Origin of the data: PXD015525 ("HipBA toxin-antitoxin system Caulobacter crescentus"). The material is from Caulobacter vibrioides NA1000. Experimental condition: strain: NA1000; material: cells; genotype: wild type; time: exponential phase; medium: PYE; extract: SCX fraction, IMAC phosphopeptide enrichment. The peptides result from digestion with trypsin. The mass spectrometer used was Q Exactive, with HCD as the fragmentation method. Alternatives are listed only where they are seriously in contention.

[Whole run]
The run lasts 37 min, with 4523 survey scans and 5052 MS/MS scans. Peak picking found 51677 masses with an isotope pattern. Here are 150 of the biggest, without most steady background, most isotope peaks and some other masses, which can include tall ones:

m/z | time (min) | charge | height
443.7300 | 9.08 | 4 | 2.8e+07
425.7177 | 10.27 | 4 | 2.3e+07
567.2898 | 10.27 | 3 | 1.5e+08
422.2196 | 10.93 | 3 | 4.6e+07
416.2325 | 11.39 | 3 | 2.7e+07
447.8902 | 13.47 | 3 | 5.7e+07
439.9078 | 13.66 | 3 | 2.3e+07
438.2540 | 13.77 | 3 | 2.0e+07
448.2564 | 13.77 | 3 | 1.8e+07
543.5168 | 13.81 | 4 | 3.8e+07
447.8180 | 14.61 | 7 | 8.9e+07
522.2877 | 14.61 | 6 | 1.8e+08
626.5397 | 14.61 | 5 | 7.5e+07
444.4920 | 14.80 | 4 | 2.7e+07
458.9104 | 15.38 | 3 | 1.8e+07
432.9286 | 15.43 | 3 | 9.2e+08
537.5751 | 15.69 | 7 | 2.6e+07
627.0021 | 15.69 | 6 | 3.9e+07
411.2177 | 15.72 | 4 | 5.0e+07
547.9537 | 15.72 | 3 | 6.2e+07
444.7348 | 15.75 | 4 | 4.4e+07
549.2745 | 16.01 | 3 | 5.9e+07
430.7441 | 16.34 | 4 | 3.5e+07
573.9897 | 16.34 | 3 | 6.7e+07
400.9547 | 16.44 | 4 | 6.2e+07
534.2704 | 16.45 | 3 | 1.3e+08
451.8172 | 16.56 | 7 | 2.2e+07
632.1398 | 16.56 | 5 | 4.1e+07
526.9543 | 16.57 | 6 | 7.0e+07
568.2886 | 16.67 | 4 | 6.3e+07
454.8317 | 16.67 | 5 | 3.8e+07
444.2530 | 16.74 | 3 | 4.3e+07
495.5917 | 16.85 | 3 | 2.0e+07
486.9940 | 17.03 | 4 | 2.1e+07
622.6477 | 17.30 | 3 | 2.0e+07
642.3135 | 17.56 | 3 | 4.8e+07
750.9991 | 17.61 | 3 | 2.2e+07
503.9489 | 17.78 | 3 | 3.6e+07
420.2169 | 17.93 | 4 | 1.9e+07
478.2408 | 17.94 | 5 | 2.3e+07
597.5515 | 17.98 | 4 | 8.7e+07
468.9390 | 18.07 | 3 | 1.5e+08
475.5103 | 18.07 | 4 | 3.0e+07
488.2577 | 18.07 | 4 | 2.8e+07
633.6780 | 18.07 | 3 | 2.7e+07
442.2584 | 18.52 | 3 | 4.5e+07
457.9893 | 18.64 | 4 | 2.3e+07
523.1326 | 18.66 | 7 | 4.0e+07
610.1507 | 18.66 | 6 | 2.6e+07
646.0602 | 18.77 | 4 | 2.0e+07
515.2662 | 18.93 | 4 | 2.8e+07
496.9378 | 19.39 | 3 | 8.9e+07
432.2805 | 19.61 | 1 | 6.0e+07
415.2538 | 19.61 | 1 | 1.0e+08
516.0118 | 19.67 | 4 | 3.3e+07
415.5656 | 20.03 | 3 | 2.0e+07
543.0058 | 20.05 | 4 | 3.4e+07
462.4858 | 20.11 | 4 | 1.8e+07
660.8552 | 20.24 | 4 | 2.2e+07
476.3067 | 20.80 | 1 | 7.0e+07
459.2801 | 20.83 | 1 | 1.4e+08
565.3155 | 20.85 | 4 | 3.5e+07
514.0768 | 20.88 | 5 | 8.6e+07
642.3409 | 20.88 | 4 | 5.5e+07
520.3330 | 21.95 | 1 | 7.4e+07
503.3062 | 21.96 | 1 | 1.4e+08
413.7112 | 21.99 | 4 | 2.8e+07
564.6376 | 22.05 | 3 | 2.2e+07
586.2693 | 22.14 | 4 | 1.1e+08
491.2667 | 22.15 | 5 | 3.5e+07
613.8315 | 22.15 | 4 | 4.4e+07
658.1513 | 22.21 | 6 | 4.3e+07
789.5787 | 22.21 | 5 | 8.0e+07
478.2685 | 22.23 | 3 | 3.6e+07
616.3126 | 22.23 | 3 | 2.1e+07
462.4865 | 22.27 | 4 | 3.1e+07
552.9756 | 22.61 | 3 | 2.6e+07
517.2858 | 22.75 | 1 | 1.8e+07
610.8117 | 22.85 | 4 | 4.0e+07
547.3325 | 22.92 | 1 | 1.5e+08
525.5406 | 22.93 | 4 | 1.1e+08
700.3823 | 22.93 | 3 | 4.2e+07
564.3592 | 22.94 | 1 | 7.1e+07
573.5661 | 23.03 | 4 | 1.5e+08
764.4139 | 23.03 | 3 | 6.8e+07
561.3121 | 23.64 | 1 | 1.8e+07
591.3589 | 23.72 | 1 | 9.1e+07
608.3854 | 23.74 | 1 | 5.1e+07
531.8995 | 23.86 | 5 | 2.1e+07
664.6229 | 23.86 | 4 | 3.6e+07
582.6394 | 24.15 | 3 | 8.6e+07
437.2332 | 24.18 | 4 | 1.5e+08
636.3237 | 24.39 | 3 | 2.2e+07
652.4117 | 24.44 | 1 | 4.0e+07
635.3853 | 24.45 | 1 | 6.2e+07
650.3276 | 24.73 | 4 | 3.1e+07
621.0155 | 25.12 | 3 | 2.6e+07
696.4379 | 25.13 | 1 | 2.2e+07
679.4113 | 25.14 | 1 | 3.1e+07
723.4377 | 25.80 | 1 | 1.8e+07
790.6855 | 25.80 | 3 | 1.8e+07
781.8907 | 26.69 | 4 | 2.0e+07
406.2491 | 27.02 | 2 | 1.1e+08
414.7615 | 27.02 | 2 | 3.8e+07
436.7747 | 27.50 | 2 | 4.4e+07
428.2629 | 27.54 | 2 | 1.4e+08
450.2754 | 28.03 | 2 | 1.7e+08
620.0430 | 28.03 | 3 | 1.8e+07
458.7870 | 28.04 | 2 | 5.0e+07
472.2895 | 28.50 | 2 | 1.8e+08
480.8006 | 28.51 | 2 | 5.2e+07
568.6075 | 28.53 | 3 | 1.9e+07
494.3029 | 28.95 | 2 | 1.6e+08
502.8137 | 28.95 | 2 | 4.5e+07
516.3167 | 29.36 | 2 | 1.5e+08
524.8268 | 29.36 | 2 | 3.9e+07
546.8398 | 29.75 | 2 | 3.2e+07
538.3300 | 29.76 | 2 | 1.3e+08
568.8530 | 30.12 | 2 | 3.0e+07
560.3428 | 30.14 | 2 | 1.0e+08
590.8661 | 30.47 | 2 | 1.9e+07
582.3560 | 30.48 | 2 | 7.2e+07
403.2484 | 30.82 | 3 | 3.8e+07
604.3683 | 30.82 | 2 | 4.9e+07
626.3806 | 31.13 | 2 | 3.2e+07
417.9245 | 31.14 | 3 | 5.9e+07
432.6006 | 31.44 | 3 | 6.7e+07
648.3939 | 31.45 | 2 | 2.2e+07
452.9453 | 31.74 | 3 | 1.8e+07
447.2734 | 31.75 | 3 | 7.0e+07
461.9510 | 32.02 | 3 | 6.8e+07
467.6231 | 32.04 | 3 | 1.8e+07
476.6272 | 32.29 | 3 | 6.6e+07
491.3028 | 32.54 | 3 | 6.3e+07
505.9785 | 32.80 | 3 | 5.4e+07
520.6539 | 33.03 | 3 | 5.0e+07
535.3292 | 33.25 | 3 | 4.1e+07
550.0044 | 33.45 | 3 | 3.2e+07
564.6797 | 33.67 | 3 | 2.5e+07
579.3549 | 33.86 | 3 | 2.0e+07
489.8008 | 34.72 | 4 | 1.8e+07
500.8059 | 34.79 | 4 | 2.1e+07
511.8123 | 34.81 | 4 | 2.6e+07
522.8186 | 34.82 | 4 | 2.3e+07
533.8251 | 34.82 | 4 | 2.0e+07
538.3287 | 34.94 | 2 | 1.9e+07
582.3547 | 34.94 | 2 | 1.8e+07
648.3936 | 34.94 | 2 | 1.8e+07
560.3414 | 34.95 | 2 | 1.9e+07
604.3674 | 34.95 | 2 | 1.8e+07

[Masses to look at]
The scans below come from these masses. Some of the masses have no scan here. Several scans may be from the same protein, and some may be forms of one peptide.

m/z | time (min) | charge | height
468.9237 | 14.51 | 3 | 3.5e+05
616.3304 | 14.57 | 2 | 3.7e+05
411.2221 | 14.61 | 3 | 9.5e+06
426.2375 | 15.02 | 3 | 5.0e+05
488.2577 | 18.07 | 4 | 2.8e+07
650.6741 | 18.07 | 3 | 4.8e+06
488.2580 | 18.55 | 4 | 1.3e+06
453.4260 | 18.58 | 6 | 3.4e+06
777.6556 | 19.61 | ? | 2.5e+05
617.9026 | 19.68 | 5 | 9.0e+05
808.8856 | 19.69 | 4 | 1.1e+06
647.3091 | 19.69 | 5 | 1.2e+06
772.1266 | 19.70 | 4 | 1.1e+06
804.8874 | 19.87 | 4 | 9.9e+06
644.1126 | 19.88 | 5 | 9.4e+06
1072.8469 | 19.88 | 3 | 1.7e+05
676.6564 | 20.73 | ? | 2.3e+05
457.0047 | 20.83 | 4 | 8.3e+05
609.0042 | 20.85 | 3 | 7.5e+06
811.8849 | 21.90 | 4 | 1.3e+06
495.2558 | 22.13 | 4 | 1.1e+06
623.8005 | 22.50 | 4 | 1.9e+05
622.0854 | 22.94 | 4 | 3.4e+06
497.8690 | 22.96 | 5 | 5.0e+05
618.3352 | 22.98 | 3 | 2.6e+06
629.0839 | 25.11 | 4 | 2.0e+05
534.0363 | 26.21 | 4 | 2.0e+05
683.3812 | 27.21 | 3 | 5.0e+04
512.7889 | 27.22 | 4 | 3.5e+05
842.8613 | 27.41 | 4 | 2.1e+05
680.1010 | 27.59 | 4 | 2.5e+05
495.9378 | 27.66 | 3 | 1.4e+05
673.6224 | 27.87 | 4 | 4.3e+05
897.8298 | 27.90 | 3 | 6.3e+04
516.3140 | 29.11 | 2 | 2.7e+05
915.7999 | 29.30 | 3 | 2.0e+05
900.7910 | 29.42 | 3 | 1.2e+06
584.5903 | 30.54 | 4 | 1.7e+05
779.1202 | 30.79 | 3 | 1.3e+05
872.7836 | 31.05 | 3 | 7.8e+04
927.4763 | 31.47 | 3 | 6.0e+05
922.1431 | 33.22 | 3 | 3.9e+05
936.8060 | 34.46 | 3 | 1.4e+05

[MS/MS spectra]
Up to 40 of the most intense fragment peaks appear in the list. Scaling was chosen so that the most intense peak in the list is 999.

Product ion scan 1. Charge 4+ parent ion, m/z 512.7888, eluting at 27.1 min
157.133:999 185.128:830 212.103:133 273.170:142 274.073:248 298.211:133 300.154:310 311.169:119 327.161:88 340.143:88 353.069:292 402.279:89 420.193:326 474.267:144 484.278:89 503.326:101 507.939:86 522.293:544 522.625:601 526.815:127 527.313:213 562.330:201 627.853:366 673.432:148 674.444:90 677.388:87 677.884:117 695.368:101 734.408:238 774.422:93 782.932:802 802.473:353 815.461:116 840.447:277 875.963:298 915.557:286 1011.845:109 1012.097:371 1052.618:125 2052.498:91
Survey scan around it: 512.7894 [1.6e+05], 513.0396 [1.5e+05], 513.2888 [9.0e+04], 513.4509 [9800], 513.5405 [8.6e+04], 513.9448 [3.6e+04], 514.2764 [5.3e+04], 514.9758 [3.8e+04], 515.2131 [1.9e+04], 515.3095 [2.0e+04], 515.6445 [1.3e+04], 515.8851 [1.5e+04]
Ranking:
  IALADPNVMAHLEGLTVRK (high)
What each peak is: 157.133 = a2, 185.128 = b2, 212.103 = internal PN, 298.211 = b3, 300.154 = internal LAD, 311.169 = internal PNV, 340.143 = internal MAH, 402.279 = y3, 484.278 = b5, 503.326 = y4, 522.293 = y14³⁺, 522.625 = y14³⁺ iso1, 526.815 = y9²⁺, 562.330 = y10²⁺, 627.853 = y11²⁺, 673.432 = y6, 677.388 = y12²⁺, 677.884 = y12²⁺ iso1, 695.368 = b7, 734.408 = y13²⁺, 774.422 = y14-NH3²⁺, 782.932 = y14²⁺, 802.473 = y7, 840.447 = y15²⁺, 875.963 = y16²⁺, 915.557 = y8, 1052.618 = y9

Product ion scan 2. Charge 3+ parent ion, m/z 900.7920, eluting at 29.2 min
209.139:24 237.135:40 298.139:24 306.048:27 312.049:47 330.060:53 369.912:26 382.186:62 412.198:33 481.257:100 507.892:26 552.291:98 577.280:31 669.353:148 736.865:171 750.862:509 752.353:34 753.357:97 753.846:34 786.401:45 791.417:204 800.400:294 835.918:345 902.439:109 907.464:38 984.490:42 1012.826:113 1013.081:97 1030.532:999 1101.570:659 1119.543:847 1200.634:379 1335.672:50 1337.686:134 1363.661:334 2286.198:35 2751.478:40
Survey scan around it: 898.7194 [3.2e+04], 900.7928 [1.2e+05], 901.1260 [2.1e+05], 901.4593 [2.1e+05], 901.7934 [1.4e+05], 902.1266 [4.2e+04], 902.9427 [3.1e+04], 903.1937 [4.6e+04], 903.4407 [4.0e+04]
Ranking:
  [Gln->pyro-Glu]-QADRPAALTPDPFHVAPALNEVMTR (fairly high)
What each peak is: 209.139 = internal HV-CO, 237.135 = internal HV, 382.186 = internal PFH, 481.257 = internal PFHV, 552.291 = internal PFHVA, 669.353 = y12²⁺, 750.862 = b14²⁺, 791.417 = y14²⁺, 800.400 = b15²⁺, 835.918 = b16²⁺, 907.464 = b9, 1030.532 = y9, 1101.570 = y10, 1119.543 = b11, 1200.634 = y11, 1335.672 = a13, 1337.686 = y12, 1363.661 = b13

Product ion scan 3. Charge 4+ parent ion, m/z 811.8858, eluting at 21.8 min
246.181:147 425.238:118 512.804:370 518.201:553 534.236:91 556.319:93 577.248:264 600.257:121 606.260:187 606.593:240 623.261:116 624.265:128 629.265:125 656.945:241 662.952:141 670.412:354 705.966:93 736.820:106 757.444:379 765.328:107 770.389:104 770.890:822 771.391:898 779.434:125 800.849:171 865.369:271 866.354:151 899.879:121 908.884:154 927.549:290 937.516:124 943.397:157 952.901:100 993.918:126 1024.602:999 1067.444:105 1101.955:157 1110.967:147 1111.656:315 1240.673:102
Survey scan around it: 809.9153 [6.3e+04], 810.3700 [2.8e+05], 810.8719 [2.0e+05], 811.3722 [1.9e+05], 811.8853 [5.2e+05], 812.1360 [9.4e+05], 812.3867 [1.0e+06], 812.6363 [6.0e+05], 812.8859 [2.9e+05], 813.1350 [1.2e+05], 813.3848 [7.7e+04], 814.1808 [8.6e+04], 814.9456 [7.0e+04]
Ranking:
  [Formyl]-MRSDPAHSAHEGPAGAESSTESPGLSPVLDVK (very low)
  MRS[Formyl]DPAHSAHEGPAGAESSTESPGLSPVLDVK (very low)
What each peak is (first sequence): 246.181 = y2, 425.238 = internal PVLD, 512.804 = y10²⁺, 518.201 = b4, 534.236 = b16³⁺, 556.319 = y11²⁺, 577.248 = b17³⁺, 606.260 = b18³⁺, 606.593 = b18³⁺ iso1, 624.265 = b11²⁺, 670.412 = y6, 736.820 = b14²⁺, 757.444 = y7, 765.328 = b15²⁺, 800.849 = b16²⁺, 865.369 = b17²⁺, 899.879 = b18-H2O²⁺, 908.884 = b18²⁺, 927.549 = y9, 943.397 = b19-H2O²⁺, 993.918 = b20-H2O²⁺, 1024.602 = y10, 1067.444 = b21²⁺, 1101.955 = b22-H2O²⁺, 1110.967 = b22²⁺, 1240.673 = y12

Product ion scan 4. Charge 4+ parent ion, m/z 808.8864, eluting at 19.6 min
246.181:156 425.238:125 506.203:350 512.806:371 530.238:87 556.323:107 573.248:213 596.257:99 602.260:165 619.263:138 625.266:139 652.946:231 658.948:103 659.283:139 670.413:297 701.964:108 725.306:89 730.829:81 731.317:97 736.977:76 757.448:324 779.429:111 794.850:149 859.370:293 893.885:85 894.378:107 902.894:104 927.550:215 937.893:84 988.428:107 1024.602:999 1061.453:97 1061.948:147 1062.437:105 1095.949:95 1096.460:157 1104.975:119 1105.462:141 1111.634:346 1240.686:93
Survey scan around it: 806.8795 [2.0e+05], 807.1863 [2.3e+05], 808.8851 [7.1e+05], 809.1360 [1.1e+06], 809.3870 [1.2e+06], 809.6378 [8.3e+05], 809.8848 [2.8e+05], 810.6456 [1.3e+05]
Ranking:
  M[Oxidation]RSDPAHSAHEGPAGAESSTESPGLSPVLDVK (fairly high)
What each peak is: 246.181 = y2, 425.238 = internal PVLD, 506.203 = b4, 512.806 = y10²⁺, 530.238 = b16³⁺, 556.323 = y11²⁺, 573.248 = b17³⁺, 602.260 = b18³⁺, 670.413 = y6, 730.829 = b14²⁺, 736.977 = b22³⁺, 757.448 = y7, 794.850 = b16²⁺, 859.370 = b17²⁺, 893.885 = b18-H2O²⁺, 894.378 = b18-NH3²⁺, 902.894 = b18²⁺, 927.550 = y9, 937.893 = b19-NH3²⁺, 988.428 = b20-NH3²⁺, 1024.602 = y10, 1061.453 = b21²⁺, 1061.948 = b21²⁺ iso1, 1095.949 = b22-H2O²⁺, 1096.460 = b22-NH3²⁺, 1104.975 = b22²⁺, 1111.634 = y11, 1240.686 = y12

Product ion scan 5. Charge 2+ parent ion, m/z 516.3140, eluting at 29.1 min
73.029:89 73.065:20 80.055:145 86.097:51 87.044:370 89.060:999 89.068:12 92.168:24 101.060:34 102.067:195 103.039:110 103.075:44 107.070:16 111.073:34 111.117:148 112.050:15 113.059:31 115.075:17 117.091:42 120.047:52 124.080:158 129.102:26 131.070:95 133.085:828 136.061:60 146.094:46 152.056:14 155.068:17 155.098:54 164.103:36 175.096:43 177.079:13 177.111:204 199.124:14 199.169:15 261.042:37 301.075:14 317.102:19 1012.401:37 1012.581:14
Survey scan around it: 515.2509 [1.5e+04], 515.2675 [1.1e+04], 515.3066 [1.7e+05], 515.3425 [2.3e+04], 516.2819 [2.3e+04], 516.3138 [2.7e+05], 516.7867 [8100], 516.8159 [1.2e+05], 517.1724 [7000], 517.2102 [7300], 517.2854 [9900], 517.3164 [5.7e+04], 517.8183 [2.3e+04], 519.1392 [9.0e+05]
Ranking: unknown

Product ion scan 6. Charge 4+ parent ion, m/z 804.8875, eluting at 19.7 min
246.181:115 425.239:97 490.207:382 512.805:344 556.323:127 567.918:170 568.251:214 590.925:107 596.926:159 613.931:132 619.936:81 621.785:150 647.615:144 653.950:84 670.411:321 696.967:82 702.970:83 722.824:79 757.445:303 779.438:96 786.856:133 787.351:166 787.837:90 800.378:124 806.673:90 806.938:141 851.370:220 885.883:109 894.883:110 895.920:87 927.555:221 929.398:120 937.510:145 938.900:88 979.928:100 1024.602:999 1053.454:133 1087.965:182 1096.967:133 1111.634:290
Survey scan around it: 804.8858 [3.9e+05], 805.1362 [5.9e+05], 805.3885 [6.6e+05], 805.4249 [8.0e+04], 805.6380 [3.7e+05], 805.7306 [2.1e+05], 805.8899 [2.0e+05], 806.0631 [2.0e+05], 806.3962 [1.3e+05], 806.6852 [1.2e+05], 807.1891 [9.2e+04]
Compared with scan 4, this peptide measures about 16.00 Da lighter. Shared peaks include scan 4's y2, y6, y7, y9, y10, y10²⁺, y11 and y11²⁺. Moved by the same mass, divided by the ion's charge: that scan's b4 to 490.207, b14²⁺ to 722.824, b16²⁺ to 786.856, b17²⁺ to 851.370, b17³⁺ to 567.918.
Ranking:
  MRSDPAHSAHEGPAGAESSTESPGLSPVLDVK (fairly high)
What each peak is: 246.181 = y2, 425.239 = internal PVLD, 490.207 = b4, 512.805 = y10²⁺, 556.323 = y11²⁺, 567.918 = b17³⁺, 568.251 = b17³⁺ iso1, 596.926 = b18³⁺, 670.411 = y6, 722.824 = b14²⁺, 757.445 = y7, 786.856 = b16²⁺, 787.351 = b16²⁺ iso1, 800.378 = precursor-H2O⁴⁺, 851.370 = b17²⁺, 885.883 = b18-H2O²⁺, 894.883 = b18²⁺, 927.555 = y9, 929.398 = b19-H2O²⁺, 979.928 = b20-H2O²⁺, 1024.602 = y10, 1053.454 = b21²⁺, 1087.965 = b22-H2O²⁺, 1096.967 = b22²⁺, 1111.634 = y11

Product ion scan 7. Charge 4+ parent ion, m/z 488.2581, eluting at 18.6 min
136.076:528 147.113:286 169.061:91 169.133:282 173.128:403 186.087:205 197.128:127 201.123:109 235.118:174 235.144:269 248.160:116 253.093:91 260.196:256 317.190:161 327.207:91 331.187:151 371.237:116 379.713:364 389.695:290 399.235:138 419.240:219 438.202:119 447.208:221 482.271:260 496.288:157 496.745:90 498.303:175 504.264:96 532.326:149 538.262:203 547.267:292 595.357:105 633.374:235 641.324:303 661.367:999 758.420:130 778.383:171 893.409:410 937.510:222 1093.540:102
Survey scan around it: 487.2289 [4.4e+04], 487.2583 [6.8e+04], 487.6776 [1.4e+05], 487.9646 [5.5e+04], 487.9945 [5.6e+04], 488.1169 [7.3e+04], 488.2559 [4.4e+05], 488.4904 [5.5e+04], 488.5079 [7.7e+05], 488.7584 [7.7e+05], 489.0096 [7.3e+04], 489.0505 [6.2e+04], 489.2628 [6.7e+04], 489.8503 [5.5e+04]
Ranking:
  YVRLEPVTVDHHDELK (high)
What each peak is: 136.076 = Imm-Y, 147.113 = y1, 169.133 = internal PV-CO, 173.128 = internal VT-CO, 197.128 = internal PV, 201.123 = internal VT, 235.144 = a2, 253.093 = internal DH, 260.196 = y2, 331.187 = b5²⁺, 379.713 = b6²⁺, 389.695 = y6²⁺, 399.235 = internal RLE, 419.240 = b3, 438.202 = y7-H2O²⁺, 447.208 = y7²⁺, 496.288 = internal RLEP, 496.745 = y8²⁺, 498.303 = internal VRLE, 504.264 = y4, 532.326 = b4, 538.262 = y9-H2O²⁺, 547.267 = y9²⁺, 633.374 = a5, 641.324 = y5, 661.367 = b5, 758.420 = b6, 778.383 = y6, 893.409 = y7

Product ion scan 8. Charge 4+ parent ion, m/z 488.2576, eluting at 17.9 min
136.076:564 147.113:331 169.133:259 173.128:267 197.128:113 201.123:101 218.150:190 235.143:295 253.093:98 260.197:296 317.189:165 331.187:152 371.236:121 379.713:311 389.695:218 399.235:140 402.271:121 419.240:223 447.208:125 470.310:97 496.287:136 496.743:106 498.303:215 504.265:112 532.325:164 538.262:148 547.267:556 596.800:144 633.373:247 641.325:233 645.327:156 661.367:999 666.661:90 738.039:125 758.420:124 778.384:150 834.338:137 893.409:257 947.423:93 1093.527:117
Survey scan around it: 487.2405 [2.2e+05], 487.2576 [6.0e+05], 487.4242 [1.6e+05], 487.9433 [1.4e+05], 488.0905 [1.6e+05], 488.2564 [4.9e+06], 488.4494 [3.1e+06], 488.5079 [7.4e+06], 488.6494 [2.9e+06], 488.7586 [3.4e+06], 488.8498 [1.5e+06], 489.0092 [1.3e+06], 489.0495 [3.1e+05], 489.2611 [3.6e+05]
Same precursor as scan 7. The peaks in common include that scan's y4, y5, y6, y6²⁺, y7, y7²⁺, y8²⁺ and y9²⁺.
Ranking:
  YVRLEPVTVDHHDELK (high)
What each peak is: 136.076 = Imm-Y, 147.113 = y1, 169.133 = internal PV-CO, 173.128 = internal VT-CO, 197.128 = internal PV, 201.123 = internal VT, 235.143 = a2, 253.093 = internal DH, 260.197 = y2, 331.187 = b5²⁺, 379.713 = b6²⁺, 389.695 = y6²⁺, 399.235 = internal RLE, 419.240 = b3, 447.208 = y7²⁺, 496.287 = internal RLEP, 496.743 = y8²⁺, 498.303 = internal VRLE, 504.265 = y4, 532.325 = b4, 538.262 = y9-H2O²⁺, 547.267 = y9²⁺, 596.800 = y10²⁺, 633.373 = a5, 641.325 = y5, 645.327 = y11²⁺, 661.367 = b5, 758.420 = b6, 778.384 = y6, 893.409 = y7, 1093.527 = y9

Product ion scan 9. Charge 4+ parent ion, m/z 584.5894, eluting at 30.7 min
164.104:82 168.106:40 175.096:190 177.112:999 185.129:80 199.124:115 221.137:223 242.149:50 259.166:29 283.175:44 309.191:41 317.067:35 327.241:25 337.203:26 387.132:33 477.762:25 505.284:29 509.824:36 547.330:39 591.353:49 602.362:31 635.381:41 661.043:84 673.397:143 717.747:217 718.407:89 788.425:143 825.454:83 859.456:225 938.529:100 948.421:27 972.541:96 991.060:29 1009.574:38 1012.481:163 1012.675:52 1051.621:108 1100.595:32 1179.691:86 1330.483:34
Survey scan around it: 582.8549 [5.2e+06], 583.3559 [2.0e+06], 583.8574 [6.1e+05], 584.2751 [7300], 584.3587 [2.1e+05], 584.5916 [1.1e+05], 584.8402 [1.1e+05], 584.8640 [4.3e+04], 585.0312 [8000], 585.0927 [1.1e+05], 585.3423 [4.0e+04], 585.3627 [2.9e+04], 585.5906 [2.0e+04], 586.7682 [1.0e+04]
Ranking:
  AIGIAANRLELLQIADAVAREK (fairly high)
What each peak is: 185.129 = b2, 242.149 = b3, 337.203 = y6²⁺, 505.284 = b10²⁺, 602.362 = y5, 661.043 = y18³⁺, 673.397 = y6, 717.747 = y20³⁺, 788.425 = y7, 859.456 = y8, 972.541 = y9, 991.060 = y18²⁺, 1009.574 = b10, 1100.595 = y10

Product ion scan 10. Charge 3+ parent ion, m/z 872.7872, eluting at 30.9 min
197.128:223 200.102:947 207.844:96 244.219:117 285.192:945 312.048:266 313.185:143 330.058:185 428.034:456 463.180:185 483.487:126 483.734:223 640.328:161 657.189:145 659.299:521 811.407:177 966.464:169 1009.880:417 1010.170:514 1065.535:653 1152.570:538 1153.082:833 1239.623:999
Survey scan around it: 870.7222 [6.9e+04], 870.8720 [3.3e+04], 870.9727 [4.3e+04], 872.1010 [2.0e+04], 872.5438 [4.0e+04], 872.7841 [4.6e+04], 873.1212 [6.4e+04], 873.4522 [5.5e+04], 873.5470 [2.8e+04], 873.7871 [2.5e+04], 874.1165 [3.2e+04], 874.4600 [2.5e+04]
Ranking: no peptide assigned

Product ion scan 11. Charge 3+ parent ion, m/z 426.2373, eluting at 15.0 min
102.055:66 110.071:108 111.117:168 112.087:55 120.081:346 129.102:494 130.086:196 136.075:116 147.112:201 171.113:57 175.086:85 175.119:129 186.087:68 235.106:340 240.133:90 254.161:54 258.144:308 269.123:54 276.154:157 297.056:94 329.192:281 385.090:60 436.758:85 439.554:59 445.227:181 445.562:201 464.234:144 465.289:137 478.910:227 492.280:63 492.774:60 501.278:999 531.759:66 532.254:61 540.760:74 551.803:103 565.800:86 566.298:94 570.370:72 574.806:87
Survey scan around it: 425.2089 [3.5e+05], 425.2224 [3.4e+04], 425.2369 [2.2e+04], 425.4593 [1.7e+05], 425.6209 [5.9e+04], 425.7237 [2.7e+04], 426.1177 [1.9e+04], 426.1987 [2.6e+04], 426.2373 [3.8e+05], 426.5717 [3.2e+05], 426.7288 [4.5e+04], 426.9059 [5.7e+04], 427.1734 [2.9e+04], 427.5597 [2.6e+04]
Ranking:
  ERIFIRADEK (low)
What each peak is: 102.055 = a1, 112.087 = Imm-R-NH3, 120.081 = Imm-F, 129.102 = y1-H2O, 130.086 = y1-NH3, 147.112 = y1, 258.144 = y2-H2O, 269.123 = b2-NH3, 276.154 = y2, 492.280 = b8-H2O²⁺, 492.774 = b8-NH3²⁺, 501.278 = b8²⁺, 565.800 = b9²⁺, 566.298 = b9²⁺ iso1

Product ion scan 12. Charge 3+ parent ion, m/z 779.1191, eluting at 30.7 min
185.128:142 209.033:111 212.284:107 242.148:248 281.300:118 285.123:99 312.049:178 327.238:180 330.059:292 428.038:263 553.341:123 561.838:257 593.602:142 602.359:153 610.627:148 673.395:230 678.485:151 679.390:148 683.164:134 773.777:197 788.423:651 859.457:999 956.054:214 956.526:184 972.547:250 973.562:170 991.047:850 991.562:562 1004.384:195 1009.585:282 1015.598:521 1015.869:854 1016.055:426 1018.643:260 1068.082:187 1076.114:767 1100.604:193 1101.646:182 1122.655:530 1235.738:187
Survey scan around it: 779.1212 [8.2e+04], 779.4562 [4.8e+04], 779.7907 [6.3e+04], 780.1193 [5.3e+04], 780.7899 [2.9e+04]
Same neutral mass as scan 9, in a different charge state and at about the same time. Shared peaks include scan 9's b10, y5, y6, y7, y8, y9, y10 and y18²⁺.
Ranking:
  AIGIAANRLELLQIADAVAREK (high)
What each peak is: 185.128 = b2, 242.148 = b3, 561.838 = b11²⁺, 602.359 = y5, 673.395 = y6, 788.423 = y7, 859.457 = y8, 972.547 = y9, 991.047 = y18²⁺, 991.562 = b10-H2O, 1009.585 = b10, 1076.114 = y20²⁺, 1100.604 = y10, 1122.655 = b11, 1235.738 = b12

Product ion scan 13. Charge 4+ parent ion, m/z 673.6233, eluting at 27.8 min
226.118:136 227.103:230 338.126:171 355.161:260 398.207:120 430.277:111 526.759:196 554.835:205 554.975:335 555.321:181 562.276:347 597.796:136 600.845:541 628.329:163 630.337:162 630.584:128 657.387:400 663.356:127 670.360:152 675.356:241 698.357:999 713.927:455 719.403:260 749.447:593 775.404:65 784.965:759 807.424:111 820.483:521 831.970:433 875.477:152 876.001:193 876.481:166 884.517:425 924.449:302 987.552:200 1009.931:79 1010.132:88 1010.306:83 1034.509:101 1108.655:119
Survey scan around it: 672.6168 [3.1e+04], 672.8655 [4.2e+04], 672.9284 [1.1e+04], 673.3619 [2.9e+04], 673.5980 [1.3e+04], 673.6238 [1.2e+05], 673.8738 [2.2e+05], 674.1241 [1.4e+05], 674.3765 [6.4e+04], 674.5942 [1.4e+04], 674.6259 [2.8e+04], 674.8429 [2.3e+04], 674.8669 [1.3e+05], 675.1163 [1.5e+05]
Ranking:
  DALRGGQPEQAAAILGRPFAIEGVVR (fairly high)
What each peak is: 226.118 = internal QP, 227.103 = internal PE, 355.161 = internal QPE, 398.207 = b8²⁺, 430.277 = y4, 526.759 = b10²⁺, 562.276 = b11²⁺, 597.796 = b12²⁺, 600.845 = y11²⁺, 657.387 = y12²⁺, 670.360 = a7, 698.357 = b7, 713.927 = y13²⁺, 749.447 = y14²⁺, 784.965 = y15²⁺, 820.483 = y16²⁺, 876.001 = y17-NH3²⁺, 884.517 = y17²⁺, 924.449 = b9, 987.552 = y9, 1034.509 = b10-H2O

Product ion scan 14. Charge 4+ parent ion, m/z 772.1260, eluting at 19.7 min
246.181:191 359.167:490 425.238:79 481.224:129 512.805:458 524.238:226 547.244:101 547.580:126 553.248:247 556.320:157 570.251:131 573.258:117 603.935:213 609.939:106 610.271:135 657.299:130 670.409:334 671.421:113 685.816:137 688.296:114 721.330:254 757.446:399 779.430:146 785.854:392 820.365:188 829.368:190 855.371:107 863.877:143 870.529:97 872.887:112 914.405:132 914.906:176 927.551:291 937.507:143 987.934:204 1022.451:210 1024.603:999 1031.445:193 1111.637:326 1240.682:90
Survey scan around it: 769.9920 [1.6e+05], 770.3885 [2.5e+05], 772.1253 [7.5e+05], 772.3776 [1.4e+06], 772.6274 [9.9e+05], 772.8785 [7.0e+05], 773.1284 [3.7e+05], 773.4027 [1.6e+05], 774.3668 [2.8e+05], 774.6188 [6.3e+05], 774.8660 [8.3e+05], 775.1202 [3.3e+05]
Relative to scan 6, this peptide measures about 131.05 Da lighter. The peaks in common include that scan's y2, y6, y7, y9, y10, y10²⁺, y11 and y11²⁺. Moved by the same mass, divided by the ion's charge: scan 6's b4 to 359.167 (b3 here), b14²⁺ to 657.299 (b13²⁺ here), b16²⁺ to 721.330 (b15²⁺ here), b17²⁺ to 785.854 (b16²⁺ here), b17³⁺ to 524.238 (b16³⁺ here).
Ranking:
  RSDPAHSAHEGPAGAESSTESPGLSPVLDVK (high)
What each peak is: 246.181 = y2, 359.167 = b3, 425.238 = internal PVLD, 481.224 = b15³⁺, 512.805 = y10²⁺, 524.238 = b16³⁺, 553.248 = b17³⁺, 556.320 = y11²⁺, 573.258 = b11²⁺, 657.299 = b13²⁺, 670.409 = y6, 685.816 = b14²⁺, 721.330 = b15²⁺, 757.446 = y7, 785.854 = b16²⁺, 820.365 = b17-H2O²⁺, 829.368 = b17²⁺, 863.877 = b18-H2O²⁺, 870.529 = y8, 872.887 = b18²⁺, 914.405 = b19-H2O²⁺, 914.906 = b19-H2O²⁺ iso1, 927.551 = y9, 987.934 = b20²⁺, 1024.603 = y10, 1031.445 = b21²⁺, 1111.637 = y11, 1240.682 = y12

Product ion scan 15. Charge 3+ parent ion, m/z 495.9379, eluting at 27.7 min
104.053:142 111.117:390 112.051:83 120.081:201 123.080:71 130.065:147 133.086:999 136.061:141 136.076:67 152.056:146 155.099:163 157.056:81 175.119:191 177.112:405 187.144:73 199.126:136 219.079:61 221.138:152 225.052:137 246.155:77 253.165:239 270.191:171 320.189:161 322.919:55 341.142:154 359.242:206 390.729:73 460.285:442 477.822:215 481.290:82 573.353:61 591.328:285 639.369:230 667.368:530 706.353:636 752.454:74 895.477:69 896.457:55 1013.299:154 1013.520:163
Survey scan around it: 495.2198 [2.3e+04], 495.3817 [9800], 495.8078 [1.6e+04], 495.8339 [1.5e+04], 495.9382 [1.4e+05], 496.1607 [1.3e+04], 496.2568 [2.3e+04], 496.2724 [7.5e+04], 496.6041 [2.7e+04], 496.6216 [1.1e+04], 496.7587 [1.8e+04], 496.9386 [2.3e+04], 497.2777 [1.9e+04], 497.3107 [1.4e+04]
Ranking:
  LRPGGWLDMTLAR (high)
What each peak is: 104.053 = Imm-M, 175.119 = y1, 246.155 = y2, 253.165 = b2-NH3, 270.191 = b2, 359.242 = y3, 390.729 = b7²⁺, 460.285 = y4, 481.290 = b5, 591.328 = y5, 639.369 = a6, 667.368 = b6, 706.353 = y6, 895.477 = b8

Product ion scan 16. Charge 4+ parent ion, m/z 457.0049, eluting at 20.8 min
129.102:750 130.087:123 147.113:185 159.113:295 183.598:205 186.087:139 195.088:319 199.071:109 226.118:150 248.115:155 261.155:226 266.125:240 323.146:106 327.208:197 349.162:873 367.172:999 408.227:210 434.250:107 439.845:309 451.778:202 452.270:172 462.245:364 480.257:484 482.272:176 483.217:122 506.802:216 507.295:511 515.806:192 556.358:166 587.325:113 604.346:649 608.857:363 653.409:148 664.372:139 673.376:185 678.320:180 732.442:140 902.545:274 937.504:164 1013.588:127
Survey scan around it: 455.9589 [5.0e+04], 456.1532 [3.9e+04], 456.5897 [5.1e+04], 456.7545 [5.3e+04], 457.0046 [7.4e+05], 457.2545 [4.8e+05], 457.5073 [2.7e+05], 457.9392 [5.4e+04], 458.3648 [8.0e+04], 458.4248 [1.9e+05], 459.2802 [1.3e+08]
Ranking:
  HGATIESVQGLKPVFNK (high)
What each peak is: 129.102 = y1-H2O, 130.087 = y1-NH3, 147.113 = y1, 186.087 = internal QG, 195.088 = b2, 248.115 = b3-H2O, 261.155 = y2, 266.125 = b3, 349.162 = b4-H2O, 367.172 = b4, 408.227 = y3, 451.778 = y8²⁺, 462.245 = b5-H2O, 480.257 = b5, 507.295 = y4, 515.806 = y9²⁺, 587.325 = y5-NH3, 604.346 = y5, 608.857 = y11²⁺, 664.372 = y12-H2O²⁺, 673.376 = y12²⁺, 678.320 = b7-H2O, 732.442 = y6, 902.545 = y8

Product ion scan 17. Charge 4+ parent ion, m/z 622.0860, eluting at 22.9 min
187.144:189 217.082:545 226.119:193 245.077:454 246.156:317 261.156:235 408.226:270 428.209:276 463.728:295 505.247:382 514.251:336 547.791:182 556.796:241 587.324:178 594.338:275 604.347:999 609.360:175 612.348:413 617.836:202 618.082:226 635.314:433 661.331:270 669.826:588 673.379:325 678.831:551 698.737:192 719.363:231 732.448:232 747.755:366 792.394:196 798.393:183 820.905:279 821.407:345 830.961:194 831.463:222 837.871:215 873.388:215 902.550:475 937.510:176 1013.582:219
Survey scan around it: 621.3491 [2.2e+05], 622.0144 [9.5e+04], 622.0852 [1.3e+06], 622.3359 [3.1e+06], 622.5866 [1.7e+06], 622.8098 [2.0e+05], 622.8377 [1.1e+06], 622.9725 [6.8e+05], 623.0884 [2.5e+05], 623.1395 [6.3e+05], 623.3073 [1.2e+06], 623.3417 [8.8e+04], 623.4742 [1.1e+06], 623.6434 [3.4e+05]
Compared with scan 16, the neutral mass is about 660.32 Da heavier. Shared peaks include that scan's y2, y3, y5, y6, y8 and y12²⁺.
Ranking:
  DEFIRHGATIESVQGLKPVFNK (high)
What each peak is: 217.082 = a2, 245.077 = b2, 261.156 = y2, 408.226 = y3, 428.209 = b7²⁺, 463.728 = b8²⁺, 505.247 = b9-H2O²⁺, 514.251 = b9²⁺, 587.324 = y5-NH3, 604.347 = y5, 635.314 = b11²⁺, 661.331 = b5, 669.826 = b12-H2O²⁺, 673.379 = y12²⁺, 678.831 = b12²⁺, 698.737 = y19³⁺, 719.363 = b13-H2O²⁺, 732.448 = y6, 747.755 = y20³⁺, 792.394 = b14²⁺, 798.393 = b6, 820.905 = b15²⁺, 821.407 = b15²⁺ iso1, 902.550 = y8, 1013.582 = y9-NH3

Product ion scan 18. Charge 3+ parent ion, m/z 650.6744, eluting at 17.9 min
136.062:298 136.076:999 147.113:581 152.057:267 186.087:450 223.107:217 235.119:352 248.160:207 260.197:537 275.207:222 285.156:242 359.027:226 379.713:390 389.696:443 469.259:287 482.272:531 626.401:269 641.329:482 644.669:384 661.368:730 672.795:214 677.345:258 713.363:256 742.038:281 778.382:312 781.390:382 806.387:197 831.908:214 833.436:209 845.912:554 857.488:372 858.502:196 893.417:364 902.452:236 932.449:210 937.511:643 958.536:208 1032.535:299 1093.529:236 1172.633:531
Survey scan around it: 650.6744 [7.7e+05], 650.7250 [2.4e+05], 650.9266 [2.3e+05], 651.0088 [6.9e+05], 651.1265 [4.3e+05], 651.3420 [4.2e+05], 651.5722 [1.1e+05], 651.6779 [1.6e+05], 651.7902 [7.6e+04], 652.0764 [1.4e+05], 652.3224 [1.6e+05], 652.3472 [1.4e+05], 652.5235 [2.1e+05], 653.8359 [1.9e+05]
Same neutral mass as scan 8, in a different charge state and at about the same time. Recurring here: that scan's b6²⁺, y1, y2, y5, y6, y6²⁺, y7 and y9.
Ranking:
  YVRLEPVTVDHHDELK (high)
What each peak is: 136.076 = Imm-Y, 147.113 = y1, 260.197 = y2, 379.713 = b6²⁺, 389.696 = y6²⁺, 641.329 = y5, 644.669 = precursor-H2O³⁺, 661.368 = b5, 778.382 = y6, 781.390 = b13²⁺, 845.912 = b14²⁺, 857.488 = b7, 893.417 = y7, 902.452 = b15²⁺, 958.536 = b8, 1093.529 = y9, 1172.633 = b10

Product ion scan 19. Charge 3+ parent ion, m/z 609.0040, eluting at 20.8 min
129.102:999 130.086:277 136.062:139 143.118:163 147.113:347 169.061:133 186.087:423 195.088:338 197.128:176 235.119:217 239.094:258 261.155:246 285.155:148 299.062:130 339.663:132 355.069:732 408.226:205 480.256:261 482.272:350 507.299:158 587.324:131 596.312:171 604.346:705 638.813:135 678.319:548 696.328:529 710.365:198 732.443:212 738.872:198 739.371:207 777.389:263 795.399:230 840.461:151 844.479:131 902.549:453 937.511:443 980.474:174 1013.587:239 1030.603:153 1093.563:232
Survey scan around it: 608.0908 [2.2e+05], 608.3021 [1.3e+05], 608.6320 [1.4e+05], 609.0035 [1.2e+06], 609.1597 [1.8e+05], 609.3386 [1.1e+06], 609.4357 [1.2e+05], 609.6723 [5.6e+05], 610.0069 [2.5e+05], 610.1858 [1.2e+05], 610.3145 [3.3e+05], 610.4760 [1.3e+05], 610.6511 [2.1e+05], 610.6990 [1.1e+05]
Same neutral mass as scan 16, in a different charge state and at about the same time. Shared peaks include that scan's b5, y1, y2, y3, y4, y5, y6 and y8.
Ranking:
  HGATIESVQGLKPVFNK (high)
What each peak is: 129.102 = y1-H2O, 130.086 = y1-NH3, 147.113 = y1, 186.087 = internal QG, 195.088 = b2, 197.128 = internal PV, 261.155 = y2, 285.155 = internal VQG, 339.663 = b7-H2O²⁺, 408.226 = y3, 480.256 = b5, 507.299 = y4, 587.324 = y5-NH3, 604.346 = y5, 678.319 = b7-H2O, 696.328 = b7, 732.443 = y6, 777.389 = b8-H2O, 795.399 = b8, 844.479 = y16²⁺, 902.549 = y8, 980.474 = b10, 1013.587 = y9-NH3, 1030.603 = y9, 1093.563 = b11

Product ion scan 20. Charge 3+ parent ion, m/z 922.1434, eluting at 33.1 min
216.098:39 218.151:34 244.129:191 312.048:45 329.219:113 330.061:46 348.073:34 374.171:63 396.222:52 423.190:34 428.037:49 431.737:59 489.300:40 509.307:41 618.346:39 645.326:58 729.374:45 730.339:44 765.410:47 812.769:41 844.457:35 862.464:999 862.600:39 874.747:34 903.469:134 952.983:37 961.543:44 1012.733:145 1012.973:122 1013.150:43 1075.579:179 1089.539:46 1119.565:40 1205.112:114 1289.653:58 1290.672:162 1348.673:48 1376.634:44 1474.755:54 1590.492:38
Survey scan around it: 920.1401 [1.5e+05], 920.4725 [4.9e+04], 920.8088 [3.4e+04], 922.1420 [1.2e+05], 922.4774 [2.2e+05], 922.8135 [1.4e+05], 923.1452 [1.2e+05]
Ranking:
  SVGLGLMGFHSFLQSQNVPFESALAK (fairly high)
What each peak is: 216.098 = internal QS, 218.151 = y2, 244.129 = b3, 374.171 = internal PFE, 396.222 = b5-H2O, 431.737 = y8²⁺, 489.300 = y5, 509.307 = b6-H2O, 618.346 = y6, 645.326 = internal PFESAL, 729.374 = b14-NH3²⁺, 765.410 = y7, 844.457 = y8-H2O, 862.464 = b9, 961.543 = y9, 1075.579 = y10, 1119.565 = y20²⁺, 1289.653 = y24²⁺, 1290.672 = y12, 1474.755 = b14

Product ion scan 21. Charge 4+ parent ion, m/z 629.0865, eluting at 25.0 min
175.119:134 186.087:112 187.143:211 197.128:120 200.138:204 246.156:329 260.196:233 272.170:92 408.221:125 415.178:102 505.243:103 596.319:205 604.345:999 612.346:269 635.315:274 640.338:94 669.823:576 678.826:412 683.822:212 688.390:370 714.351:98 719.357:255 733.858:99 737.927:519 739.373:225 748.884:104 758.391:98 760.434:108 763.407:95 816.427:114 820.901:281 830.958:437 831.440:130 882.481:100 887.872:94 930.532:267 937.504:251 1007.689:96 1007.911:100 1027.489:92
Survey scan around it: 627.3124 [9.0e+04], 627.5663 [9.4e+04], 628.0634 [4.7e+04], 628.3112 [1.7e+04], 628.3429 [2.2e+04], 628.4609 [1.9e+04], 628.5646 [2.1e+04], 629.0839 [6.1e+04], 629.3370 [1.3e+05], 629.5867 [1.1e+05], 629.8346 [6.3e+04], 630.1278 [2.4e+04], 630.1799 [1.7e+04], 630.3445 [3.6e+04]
Ranking:
  DEFIRHGATIESVQGLK[Formyl]PVFNK (low)
What each peak is: 408.221 = y3, 505.243 = b9-H2O²⁺, 604.345 = y5, 635.315 = b11²⁺, 669.823 = b12-H2O²⁺, 678.826 = b12²⁺, 719.357 = b13-H2O²⁺, 760.434 = y6, 820.901 = b15²⁺, 930.532 = y8, 1027.489 = b9

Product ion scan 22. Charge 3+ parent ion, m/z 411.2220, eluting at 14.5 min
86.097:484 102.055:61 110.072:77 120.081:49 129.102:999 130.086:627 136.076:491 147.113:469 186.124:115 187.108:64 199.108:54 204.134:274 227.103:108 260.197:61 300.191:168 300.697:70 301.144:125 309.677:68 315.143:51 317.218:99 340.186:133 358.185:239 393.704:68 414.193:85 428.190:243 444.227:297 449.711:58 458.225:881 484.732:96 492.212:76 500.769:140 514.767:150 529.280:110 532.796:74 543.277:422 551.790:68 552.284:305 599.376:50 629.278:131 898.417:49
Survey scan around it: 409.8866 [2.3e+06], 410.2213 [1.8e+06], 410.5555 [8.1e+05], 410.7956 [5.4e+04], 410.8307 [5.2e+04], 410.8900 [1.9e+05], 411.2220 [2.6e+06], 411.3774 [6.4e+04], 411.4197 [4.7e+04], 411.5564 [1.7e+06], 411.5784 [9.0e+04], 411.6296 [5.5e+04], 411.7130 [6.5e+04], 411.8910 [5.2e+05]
Ranking:
  RTWRDAEIGK (high)
What each peak is: 86.097 = Imm-L/I, 102.055 = Imm-E, 129.102 = y1-H2O, 130.086 = y1-NH3, 147.113 = y1, 186.124 = y2-H2O, 187.108 = y2-NH3, 204.134 = y2, 300.191 = y3-NH3, 317.218 = y3, 358.185 = b5²⁺, 393.704 = b6²⁺, 449.711 = b7-NH3²⁺, 458.225 = b7²⁺, 514.767 = b8²⁺, 529.280 = y9-H2O²⁺, 543.277 = b9²⁺, 898.417 = b7-NH3

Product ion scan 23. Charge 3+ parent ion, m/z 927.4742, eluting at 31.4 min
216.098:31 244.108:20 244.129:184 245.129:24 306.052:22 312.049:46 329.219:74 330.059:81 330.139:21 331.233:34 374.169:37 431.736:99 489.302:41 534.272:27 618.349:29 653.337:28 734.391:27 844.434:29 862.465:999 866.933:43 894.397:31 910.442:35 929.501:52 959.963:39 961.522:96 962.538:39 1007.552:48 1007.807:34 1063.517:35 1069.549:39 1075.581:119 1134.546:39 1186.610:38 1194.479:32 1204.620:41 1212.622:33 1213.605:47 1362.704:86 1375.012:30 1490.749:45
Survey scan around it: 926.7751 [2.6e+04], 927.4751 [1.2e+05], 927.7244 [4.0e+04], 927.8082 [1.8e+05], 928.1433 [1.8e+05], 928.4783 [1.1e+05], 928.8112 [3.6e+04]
Relative to scan 20, this peptide measures about 15.99 Da heavier. Shared peaks include that scan's b3, y5, y6, y8²⁺, y9 and y10. Shifted by that mass: that scan's b14 to 1490.749.
Ranking:
  SVGLGLM[Oxidation]GFHSFLQSQNVPFESALAK (fairly high)
What each peak is: 216.098 = internal QS, 244.129 = b3, 245.129 = internal PF, 330.139 = internal SQN, 331.233 = y3, 374.169 = internal PFE, 431.736 = y8²⁺, 489.302 = y5, 618.349 = y6, 862.465 = y8, 910.442 = b17²⁺, 959.963 = b18²⁺, 961.522 = y9, 1075.581 = y10, 1186.610 = y11-NH3, 1212.622 = y22²⁺, 1362.704 = b13, 1490.749 = b14

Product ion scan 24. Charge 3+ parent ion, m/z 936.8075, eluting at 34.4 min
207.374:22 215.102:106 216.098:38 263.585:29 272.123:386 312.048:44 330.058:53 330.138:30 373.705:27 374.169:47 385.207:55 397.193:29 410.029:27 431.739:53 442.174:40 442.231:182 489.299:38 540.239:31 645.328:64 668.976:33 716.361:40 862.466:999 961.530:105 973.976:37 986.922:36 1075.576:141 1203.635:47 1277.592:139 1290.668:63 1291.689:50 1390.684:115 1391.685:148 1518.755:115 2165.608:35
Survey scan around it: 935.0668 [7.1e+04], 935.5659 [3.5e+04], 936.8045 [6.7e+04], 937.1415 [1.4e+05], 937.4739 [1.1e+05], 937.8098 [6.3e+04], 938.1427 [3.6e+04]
Ranking:
  [Formyl]-SVGLGLM[Oxidation]GFHSFLQSQNVPFESALAK (low)
What each peak is: 215.102 = b2, 216.098 = internal QS, 272.123 = b3, 330.138 = internal SQN, 374.169 = internal PFE, 385.207 = b4, 431.739 = y8²⁺, 442.231 = b5, 489.299 = y5, 862.466 = y8, 961.530 = y9, 973.976 = b18²⁺, 1075.576 = y10, 1203.635 = y11, 1277.592 = b12, 1290.668 = y12, 1390.684 = b13, 1391.685 = b13 iso1, 1518.755 = b14

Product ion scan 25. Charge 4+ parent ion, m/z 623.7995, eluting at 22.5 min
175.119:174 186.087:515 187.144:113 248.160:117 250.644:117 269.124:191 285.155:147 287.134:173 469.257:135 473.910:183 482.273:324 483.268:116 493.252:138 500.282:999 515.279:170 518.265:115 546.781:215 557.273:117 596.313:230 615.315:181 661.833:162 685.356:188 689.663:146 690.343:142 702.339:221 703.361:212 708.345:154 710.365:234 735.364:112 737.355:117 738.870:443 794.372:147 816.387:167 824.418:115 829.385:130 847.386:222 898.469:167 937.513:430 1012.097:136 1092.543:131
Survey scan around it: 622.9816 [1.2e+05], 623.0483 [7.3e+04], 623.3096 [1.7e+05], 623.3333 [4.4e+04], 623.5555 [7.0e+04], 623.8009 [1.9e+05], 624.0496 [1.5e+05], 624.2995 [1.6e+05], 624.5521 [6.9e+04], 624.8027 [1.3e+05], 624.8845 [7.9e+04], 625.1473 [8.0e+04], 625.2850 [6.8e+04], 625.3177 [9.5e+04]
Ranking:
  ANTLWPAMHHTTAPFNSDPANAK (fairly high)
What each peak is: 186.087 = b2, 250.644 = y5²⁺, 269.124 = b3-H2O, 287.134 = b3, 500.282 = y5, 557.273 = y11-H2O²⁺, 615.315 = y6, 702.339 = y7, 737.355 = b7-NH3, 816.387 = y8

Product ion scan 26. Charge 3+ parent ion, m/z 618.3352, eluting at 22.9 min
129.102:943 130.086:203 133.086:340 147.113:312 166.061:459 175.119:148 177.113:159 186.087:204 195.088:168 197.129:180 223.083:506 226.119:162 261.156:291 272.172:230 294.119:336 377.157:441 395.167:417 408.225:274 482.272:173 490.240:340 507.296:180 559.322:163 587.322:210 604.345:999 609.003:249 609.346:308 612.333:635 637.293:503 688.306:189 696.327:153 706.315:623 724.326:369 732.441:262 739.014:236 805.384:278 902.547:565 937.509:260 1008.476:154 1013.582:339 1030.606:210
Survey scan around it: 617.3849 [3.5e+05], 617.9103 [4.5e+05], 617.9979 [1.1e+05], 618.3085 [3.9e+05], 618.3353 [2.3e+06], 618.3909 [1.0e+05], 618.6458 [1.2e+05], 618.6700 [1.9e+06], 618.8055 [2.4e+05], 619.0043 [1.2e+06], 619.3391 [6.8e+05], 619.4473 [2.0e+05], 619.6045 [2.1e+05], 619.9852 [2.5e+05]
Compared with scan 16, the neutral mass is about 27.99 Da heavier. Recurring here: that scan's y1, y2, y3, y4, y5, y6 and y8. Moved by the same mass: that scan's b2 to 223.083, b3 to 294.119, b4 to 395.167.
Ranking:
  [Formyl]-HGATIESVQGLKPVFNK (fairly high)
What each peak is: 129.102 = y1-H2O, 130.086 = y1-NH3, 147.113 = y1, 166.061 = b1, 186.087 = internal QG, 195.088 = a2, 197.129 = internal PV, 223.083 = b2, 261.156 = y2, 294.119 = b3, 377.157 = b4-H2O, 395.167 = b4, 408.225 = y3, 490.240 = b5-H2O, 507.296 = y4, 587.322 = y5-NH3, 604.345 = y5, 612.333 = precursor-H2O³⁺, 637.293 = b6, 696.327 = a7, 706.315 = b7-H2O, 724.326 = b7, 732.441 = y6, 805.384 = b8-H2O, 902.547 = y8, 1008.476 = b10, 1013.582 = y9-NH3, 1030.606 = y9

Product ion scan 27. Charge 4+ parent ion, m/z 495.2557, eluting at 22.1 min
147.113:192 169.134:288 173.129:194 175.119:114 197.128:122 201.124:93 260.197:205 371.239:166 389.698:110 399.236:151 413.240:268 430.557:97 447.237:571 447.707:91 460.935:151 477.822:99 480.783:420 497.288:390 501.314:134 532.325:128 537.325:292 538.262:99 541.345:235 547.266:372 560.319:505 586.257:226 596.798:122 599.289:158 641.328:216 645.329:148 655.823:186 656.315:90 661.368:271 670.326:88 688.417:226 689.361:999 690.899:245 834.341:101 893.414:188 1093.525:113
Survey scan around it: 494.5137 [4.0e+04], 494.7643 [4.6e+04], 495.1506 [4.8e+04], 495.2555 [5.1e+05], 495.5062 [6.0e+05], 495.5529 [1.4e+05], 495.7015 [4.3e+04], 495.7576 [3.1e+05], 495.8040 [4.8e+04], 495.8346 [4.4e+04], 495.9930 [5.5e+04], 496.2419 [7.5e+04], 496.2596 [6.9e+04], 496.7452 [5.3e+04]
Relative to scan 7, this peptide measures about 27.99 Da heavier. Shared peaks include that scan's y1, y2, y5, y6²⁺, y7 and y9²⁺. Shifted by that mass: that scan's b3 to 447.237, b4 to 560.319, b5 to 689.361.
Ranking:
  [Formyl]-YVRLEPVTVDHHDELK (fairly high)
What each peak is: 147.113 = y1, 169.134 = internal PV-CO, 173.129 = internal VT-CO, 197.128 = internal PV, 201.124 = internal VT, 260.197 = y2, 389.698 = y6²⁺, 399.236 = internal RLE, 430.557 = y11³⁺, 447.237 = b3, 532.325 = a4, 538.262 = y9-H2O²⁺, 547.266 = y9²⁺, 560.319 = b4, 596.798 = y10²⁺, 641.328 = y5, 645.329 = y11²⁺, 661.368 = a5, 689.361 = b5, 893.414 = y7, 1093.525 = y9

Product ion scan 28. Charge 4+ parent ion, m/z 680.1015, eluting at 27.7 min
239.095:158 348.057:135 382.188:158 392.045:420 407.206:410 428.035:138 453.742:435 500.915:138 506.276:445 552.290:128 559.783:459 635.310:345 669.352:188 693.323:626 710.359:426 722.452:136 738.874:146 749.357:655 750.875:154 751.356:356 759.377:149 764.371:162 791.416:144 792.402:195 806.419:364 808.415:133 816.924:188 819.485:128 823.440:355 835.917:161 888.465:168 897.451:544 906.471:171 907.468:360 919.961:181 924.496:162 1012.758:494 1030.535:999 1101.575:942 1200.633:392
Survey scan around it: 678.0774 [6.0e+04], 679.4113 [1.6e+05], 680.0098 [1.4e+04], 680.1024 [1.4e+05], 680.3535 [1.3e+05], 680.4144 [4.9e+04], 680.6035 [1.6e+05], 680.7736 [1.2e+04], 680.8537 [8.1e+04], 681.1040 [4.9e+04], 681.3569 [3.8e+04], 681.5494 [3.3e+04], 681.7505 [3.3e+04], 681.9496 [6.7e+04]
Compared with scan 2, this peptide measures about 17.02 Da heavier. The peaks in common include scan 2's y9, y10, y11, y12²⁺ and y14²⁺. Shifted by that mass, divided by the ion's charge: that scan's b9 to 924.496, b14²⁺ to 759.377.
Ranking:
  QADRPAALTPDPFHVAPALNEVMTR (high)
What each peak is: 382.188 = internal PFH, 407.206 = y3, 453.742 = b9-H2O²⁺, 506.276 = y4, 552.290 = internal PFHVA, 559.783 = b11-H2O²⁺, 635.310 = y5, 669.352 = y12²⁺, 693.323 = b7-NH3, 710.359 = b7, 749.357 = y6, 750.875 = b14-NH3²⁺, 759.377 = b14²⁺, 791.416 = y14²⁺, 806.419 = b8-NH3, 823.440 = b8, 835.917 = b16-NH3²⁺, 897.451 = y16²⁺, 906.471 = b9-H2O, 907.468 = b9-NH3, 919.961 = b18-NH3²⁺, 924.496 = b9, 1030.535 = y9, 1101.575 = y10, 1200.633 = y11

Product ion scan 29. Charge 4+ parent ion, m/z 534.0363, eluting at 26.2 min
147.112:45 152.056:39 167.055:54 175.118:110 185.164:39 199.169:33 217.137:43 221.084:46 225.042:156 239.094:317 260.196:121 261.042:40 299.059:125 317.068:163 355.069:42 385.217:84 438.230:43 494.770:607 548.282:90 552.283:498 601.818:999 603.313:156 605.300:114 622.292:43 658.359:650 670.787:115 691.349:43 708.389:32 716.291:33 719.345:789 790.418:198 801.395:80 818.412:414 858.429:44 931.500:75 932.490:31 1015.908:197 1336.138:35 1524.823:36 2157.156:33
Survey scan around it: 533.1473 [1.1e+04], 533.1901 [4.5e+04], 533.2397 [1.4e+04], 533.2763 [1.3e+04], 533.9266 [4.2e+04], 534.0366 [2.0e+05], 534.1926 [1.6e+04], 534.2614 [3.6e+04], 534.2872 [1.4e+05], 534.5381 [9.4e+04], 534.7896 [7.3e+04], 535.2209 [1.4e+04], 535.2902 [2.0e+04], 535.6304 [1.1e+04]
Ranking:
  RVEYGNVIVDLGRGEGIMR (high)
What each peak is: 175.118 = y1, 385.217 = b3, 438.230 = y8²⁺, 494.770 = y9²⁺, 548.282 = b4, 552.283 = y10²⁺, 601.818 = y11²⁺, 605.300 = b5, 658.359 = b12²⁺, 691.349 = a6, 719.345 = b6, 790.418 = a7, 801.395 = b7-NH3, 818.412 = b7, 858.429 = y8-NH3, 931.500 = b8

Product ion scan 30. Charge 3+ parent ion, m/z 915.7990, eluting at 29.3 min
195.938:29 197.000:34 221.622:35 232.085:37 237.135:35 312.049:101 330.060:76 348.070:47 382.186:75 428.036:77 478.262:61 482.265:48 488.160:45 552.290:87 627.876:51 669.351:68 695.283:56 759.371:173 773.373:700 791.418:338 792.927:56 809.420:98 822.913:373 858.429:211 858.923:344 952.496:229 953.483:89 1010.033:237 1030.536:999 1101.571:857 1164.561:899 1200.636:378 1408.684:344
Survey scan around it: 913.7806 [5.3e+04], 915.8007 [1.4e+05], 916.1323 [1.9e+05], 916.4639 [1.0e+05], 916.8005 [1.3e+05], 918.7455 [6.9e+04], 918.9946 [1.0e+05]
Ranking: none found

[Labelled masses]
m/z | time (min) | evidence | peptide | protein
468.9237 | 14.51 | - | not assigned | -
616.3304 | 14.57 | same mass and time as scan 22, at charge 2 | RTWRDAEIGK | nusA
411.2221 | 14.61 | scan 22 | RTWRDAEIGK | nusA
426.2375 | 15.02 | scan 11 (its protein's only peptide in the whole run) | ERIFIRADEK (only a guess) | exbD, if the peptide is right (rests on one peptide)
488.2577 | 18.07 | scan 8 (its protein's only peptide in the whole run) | YVRLEPVTVDHHDELK | Ribosomal-protein-alanine acetyltransferase (A0A0H3C652) (rests on one peptide)
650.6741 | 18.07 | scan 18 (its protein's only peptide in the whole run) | YVRLEPVTVDHHDELK | Ribosomal-protein-alanine acetyltransferase (A0A0H3C652) (rests on one peptide)
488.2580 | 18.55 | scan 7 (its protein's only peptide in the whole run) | YVRLEPVTVDHHDELK | Ribosomal-protein-alanine acetyltransferase (A0A0H3C652) (rests on one peptide)
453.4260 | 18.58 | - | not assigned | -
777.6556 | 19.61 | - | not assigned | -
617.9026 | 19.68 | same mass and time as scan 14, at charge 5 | RSDPAHSAHEGPAGAESSTESPGLSPVLDVK | rsfS
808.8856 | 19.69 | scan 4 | M[Oxidation]RSDPAHSAHEGPAGAESSTESPGLSPVLDVK | rsfS
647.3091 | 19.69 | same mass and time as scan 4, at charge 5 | M[Oxidation]RSDPAHSAHEGPAGAESSTESPGLSPVLDVK | rsfS
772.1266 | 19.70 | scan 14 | RSDPAHSAHEGPAGAESSTESPGLSPVLDVK | rsfS
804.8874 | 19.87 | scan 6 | MRSDPAHSAHEGPAGAESSTESPGLSPVLDVK | rsfS
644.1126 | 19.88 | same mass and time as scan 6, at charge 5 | MRSDPAHSAHEGPAGAESSTESPGLSPVLDVK | rsfS
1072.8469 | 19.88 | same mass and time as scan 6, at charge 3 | MRSDPAHSAHEGPAGAESSTESPGLSPVLDVK | rsfS
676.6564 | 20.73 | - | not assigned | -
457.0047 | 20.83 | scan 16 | HGATIESVQGLKPVFNK | Acetyl-CoA acetyltransferase (A0A0H3C5Q0)
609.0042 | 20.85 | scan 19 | HGATIESVQGLKPVFNK | Acetyl-CoA acetyltransferase (A0A0H3C5Q0)
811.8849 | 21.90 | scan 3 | [Formyl]-MRSDPAHSAHEGPAGAESSTESPGLSPVLDVK (only a guess) | rsfS, if the peptide is right
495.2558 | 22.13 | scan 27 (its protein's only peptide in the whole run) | [Formyl]-YVRLEPVTVDHHDELK | Ribosomal-protein-alanine acetyltransferase (A0A0H3C652) (rests on one peptide)
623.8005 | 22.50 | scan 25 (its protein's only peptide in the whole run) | ANTLWPAMHHTTAPFNSDPANAK | Family 67 glycosyl hydrolase protein (A0A0H3C783) (rests on one peptide)
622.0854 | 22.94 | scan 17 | DEFIRHGATIESVQGLKPVFNK | Acetyl-CoA acetyltransferase (A0A0H3C5Q0)
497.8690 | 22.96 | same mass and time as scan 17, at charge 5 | DEFIRHGATIESVQGLKPVFNK | Acetyl-CoA acetyltransferase (A0A0H3C5Q0)
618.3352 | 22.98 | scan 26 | [Formyl]-HGATIESVQGLKPVFNK | Acetyl-CoA acetyltransferase (A0A0H3C5Q0)
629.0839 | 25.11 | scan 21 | DEFIRHGATIESVQGLK[Formyl]PVFNK (only a guess) | Acetyl-CoA acetyltransferase (A0A0H3C5Q0), if the peptide is right
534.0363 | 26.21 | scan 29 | RVEYGNVIVDLGRGEGIMR | nusA
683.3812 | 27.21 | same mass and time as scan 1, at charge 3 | IALADPNVMAHLEGLTVRK | leuS
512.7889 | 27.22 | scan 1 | IALADPNVMAHLEGLTVRK | leuS
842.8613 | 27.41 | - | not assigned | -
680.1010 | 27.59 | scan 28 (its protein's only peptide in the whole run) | QADRPAALTPDPFHVAPALNEVMTR | Poly(3-hydroxyalkanoate) polymerase (A0A0H3C9D4) (rests on one peptide)
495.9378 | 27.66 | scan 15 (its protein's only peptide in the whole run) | LRPGGWLDMTLAR | Membrane-bound glycosyl hydrolase (A0A0H3CA98) (rests on one peptide)
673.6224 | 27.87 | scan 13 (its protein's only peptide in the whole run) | DALRGGQPEQAAAILGRPFAIEGVVR | Riboflavin biosynthesis protein (A0A0H3C659) (rests on one peptide)
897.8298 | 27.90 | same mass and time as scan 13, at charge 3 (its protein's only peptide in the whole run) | DALRGGQPEQAAAILGRPFAIEGVVR | Riboflavin biosynthesis protein (A0A0H3C659) (rests on one peptide)
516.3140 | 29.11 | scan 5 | not assigned | -
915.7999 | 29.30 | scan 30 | not assigned | -
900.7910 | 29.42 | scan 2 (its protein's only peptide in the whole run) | [Gln->pyro-Glu]-QADRPAALTPDPFHVAPALNEVMTR | Poly(3-hydroxyalkanoate) polymerase (A0A0H3C9D4) (rests on one peptide)
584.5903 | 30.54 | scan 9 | AIGIAANRLELLQIADAVAREK | nusA
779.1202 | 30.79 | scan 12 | AIGIAANRLELLQIADAVAREK | nusA
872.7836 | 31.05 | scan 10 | not assigned | -
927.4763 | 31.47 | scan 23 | SVGLGLM[Oxidation]GFHSFLQSQNVPFESALAK | Ribonucleoside-diphosphate reductase (A0A0H3CC10)
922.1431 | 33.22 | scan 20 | SVGLGLMGFHSFLQSQNVPFESALAK | Ribonucleoside-diphosphate reductase (A0A0H3CC10)
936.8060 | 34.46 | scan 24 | [Formyl]-SVGLGLM[Oxidation]GFHSFLQSQNVPFESALAK (only a guess) | Ribonucleoside-diphosphate reductase (A0A0H3CC10), if the peptide is right

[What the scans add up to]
- Scans 4, 6 and 14: 2 peptides of Ribosomal silencing factor RsfS (rsfS, A0A0H3CCI2). These scans cover residues 1-32 of its 143 residues. Scan 3 may belong here too.
- Scans 9, 12, 22 and 29: 3 peptides of Transcription termination/antitermination protein NusA (nusA, A0A0H3C3M7). These scans cover residues 2-23, 92-101 and 154-172 of its 548 residues.
- Scans 16, 17, 19 and 26: 2 peptides of Acetyl-CoA acetyltransferase (CCNA_00544, A0A0H3C5Q0). These scans cover residues 215-236 of its 391 residues. Scan 21 may belong here too.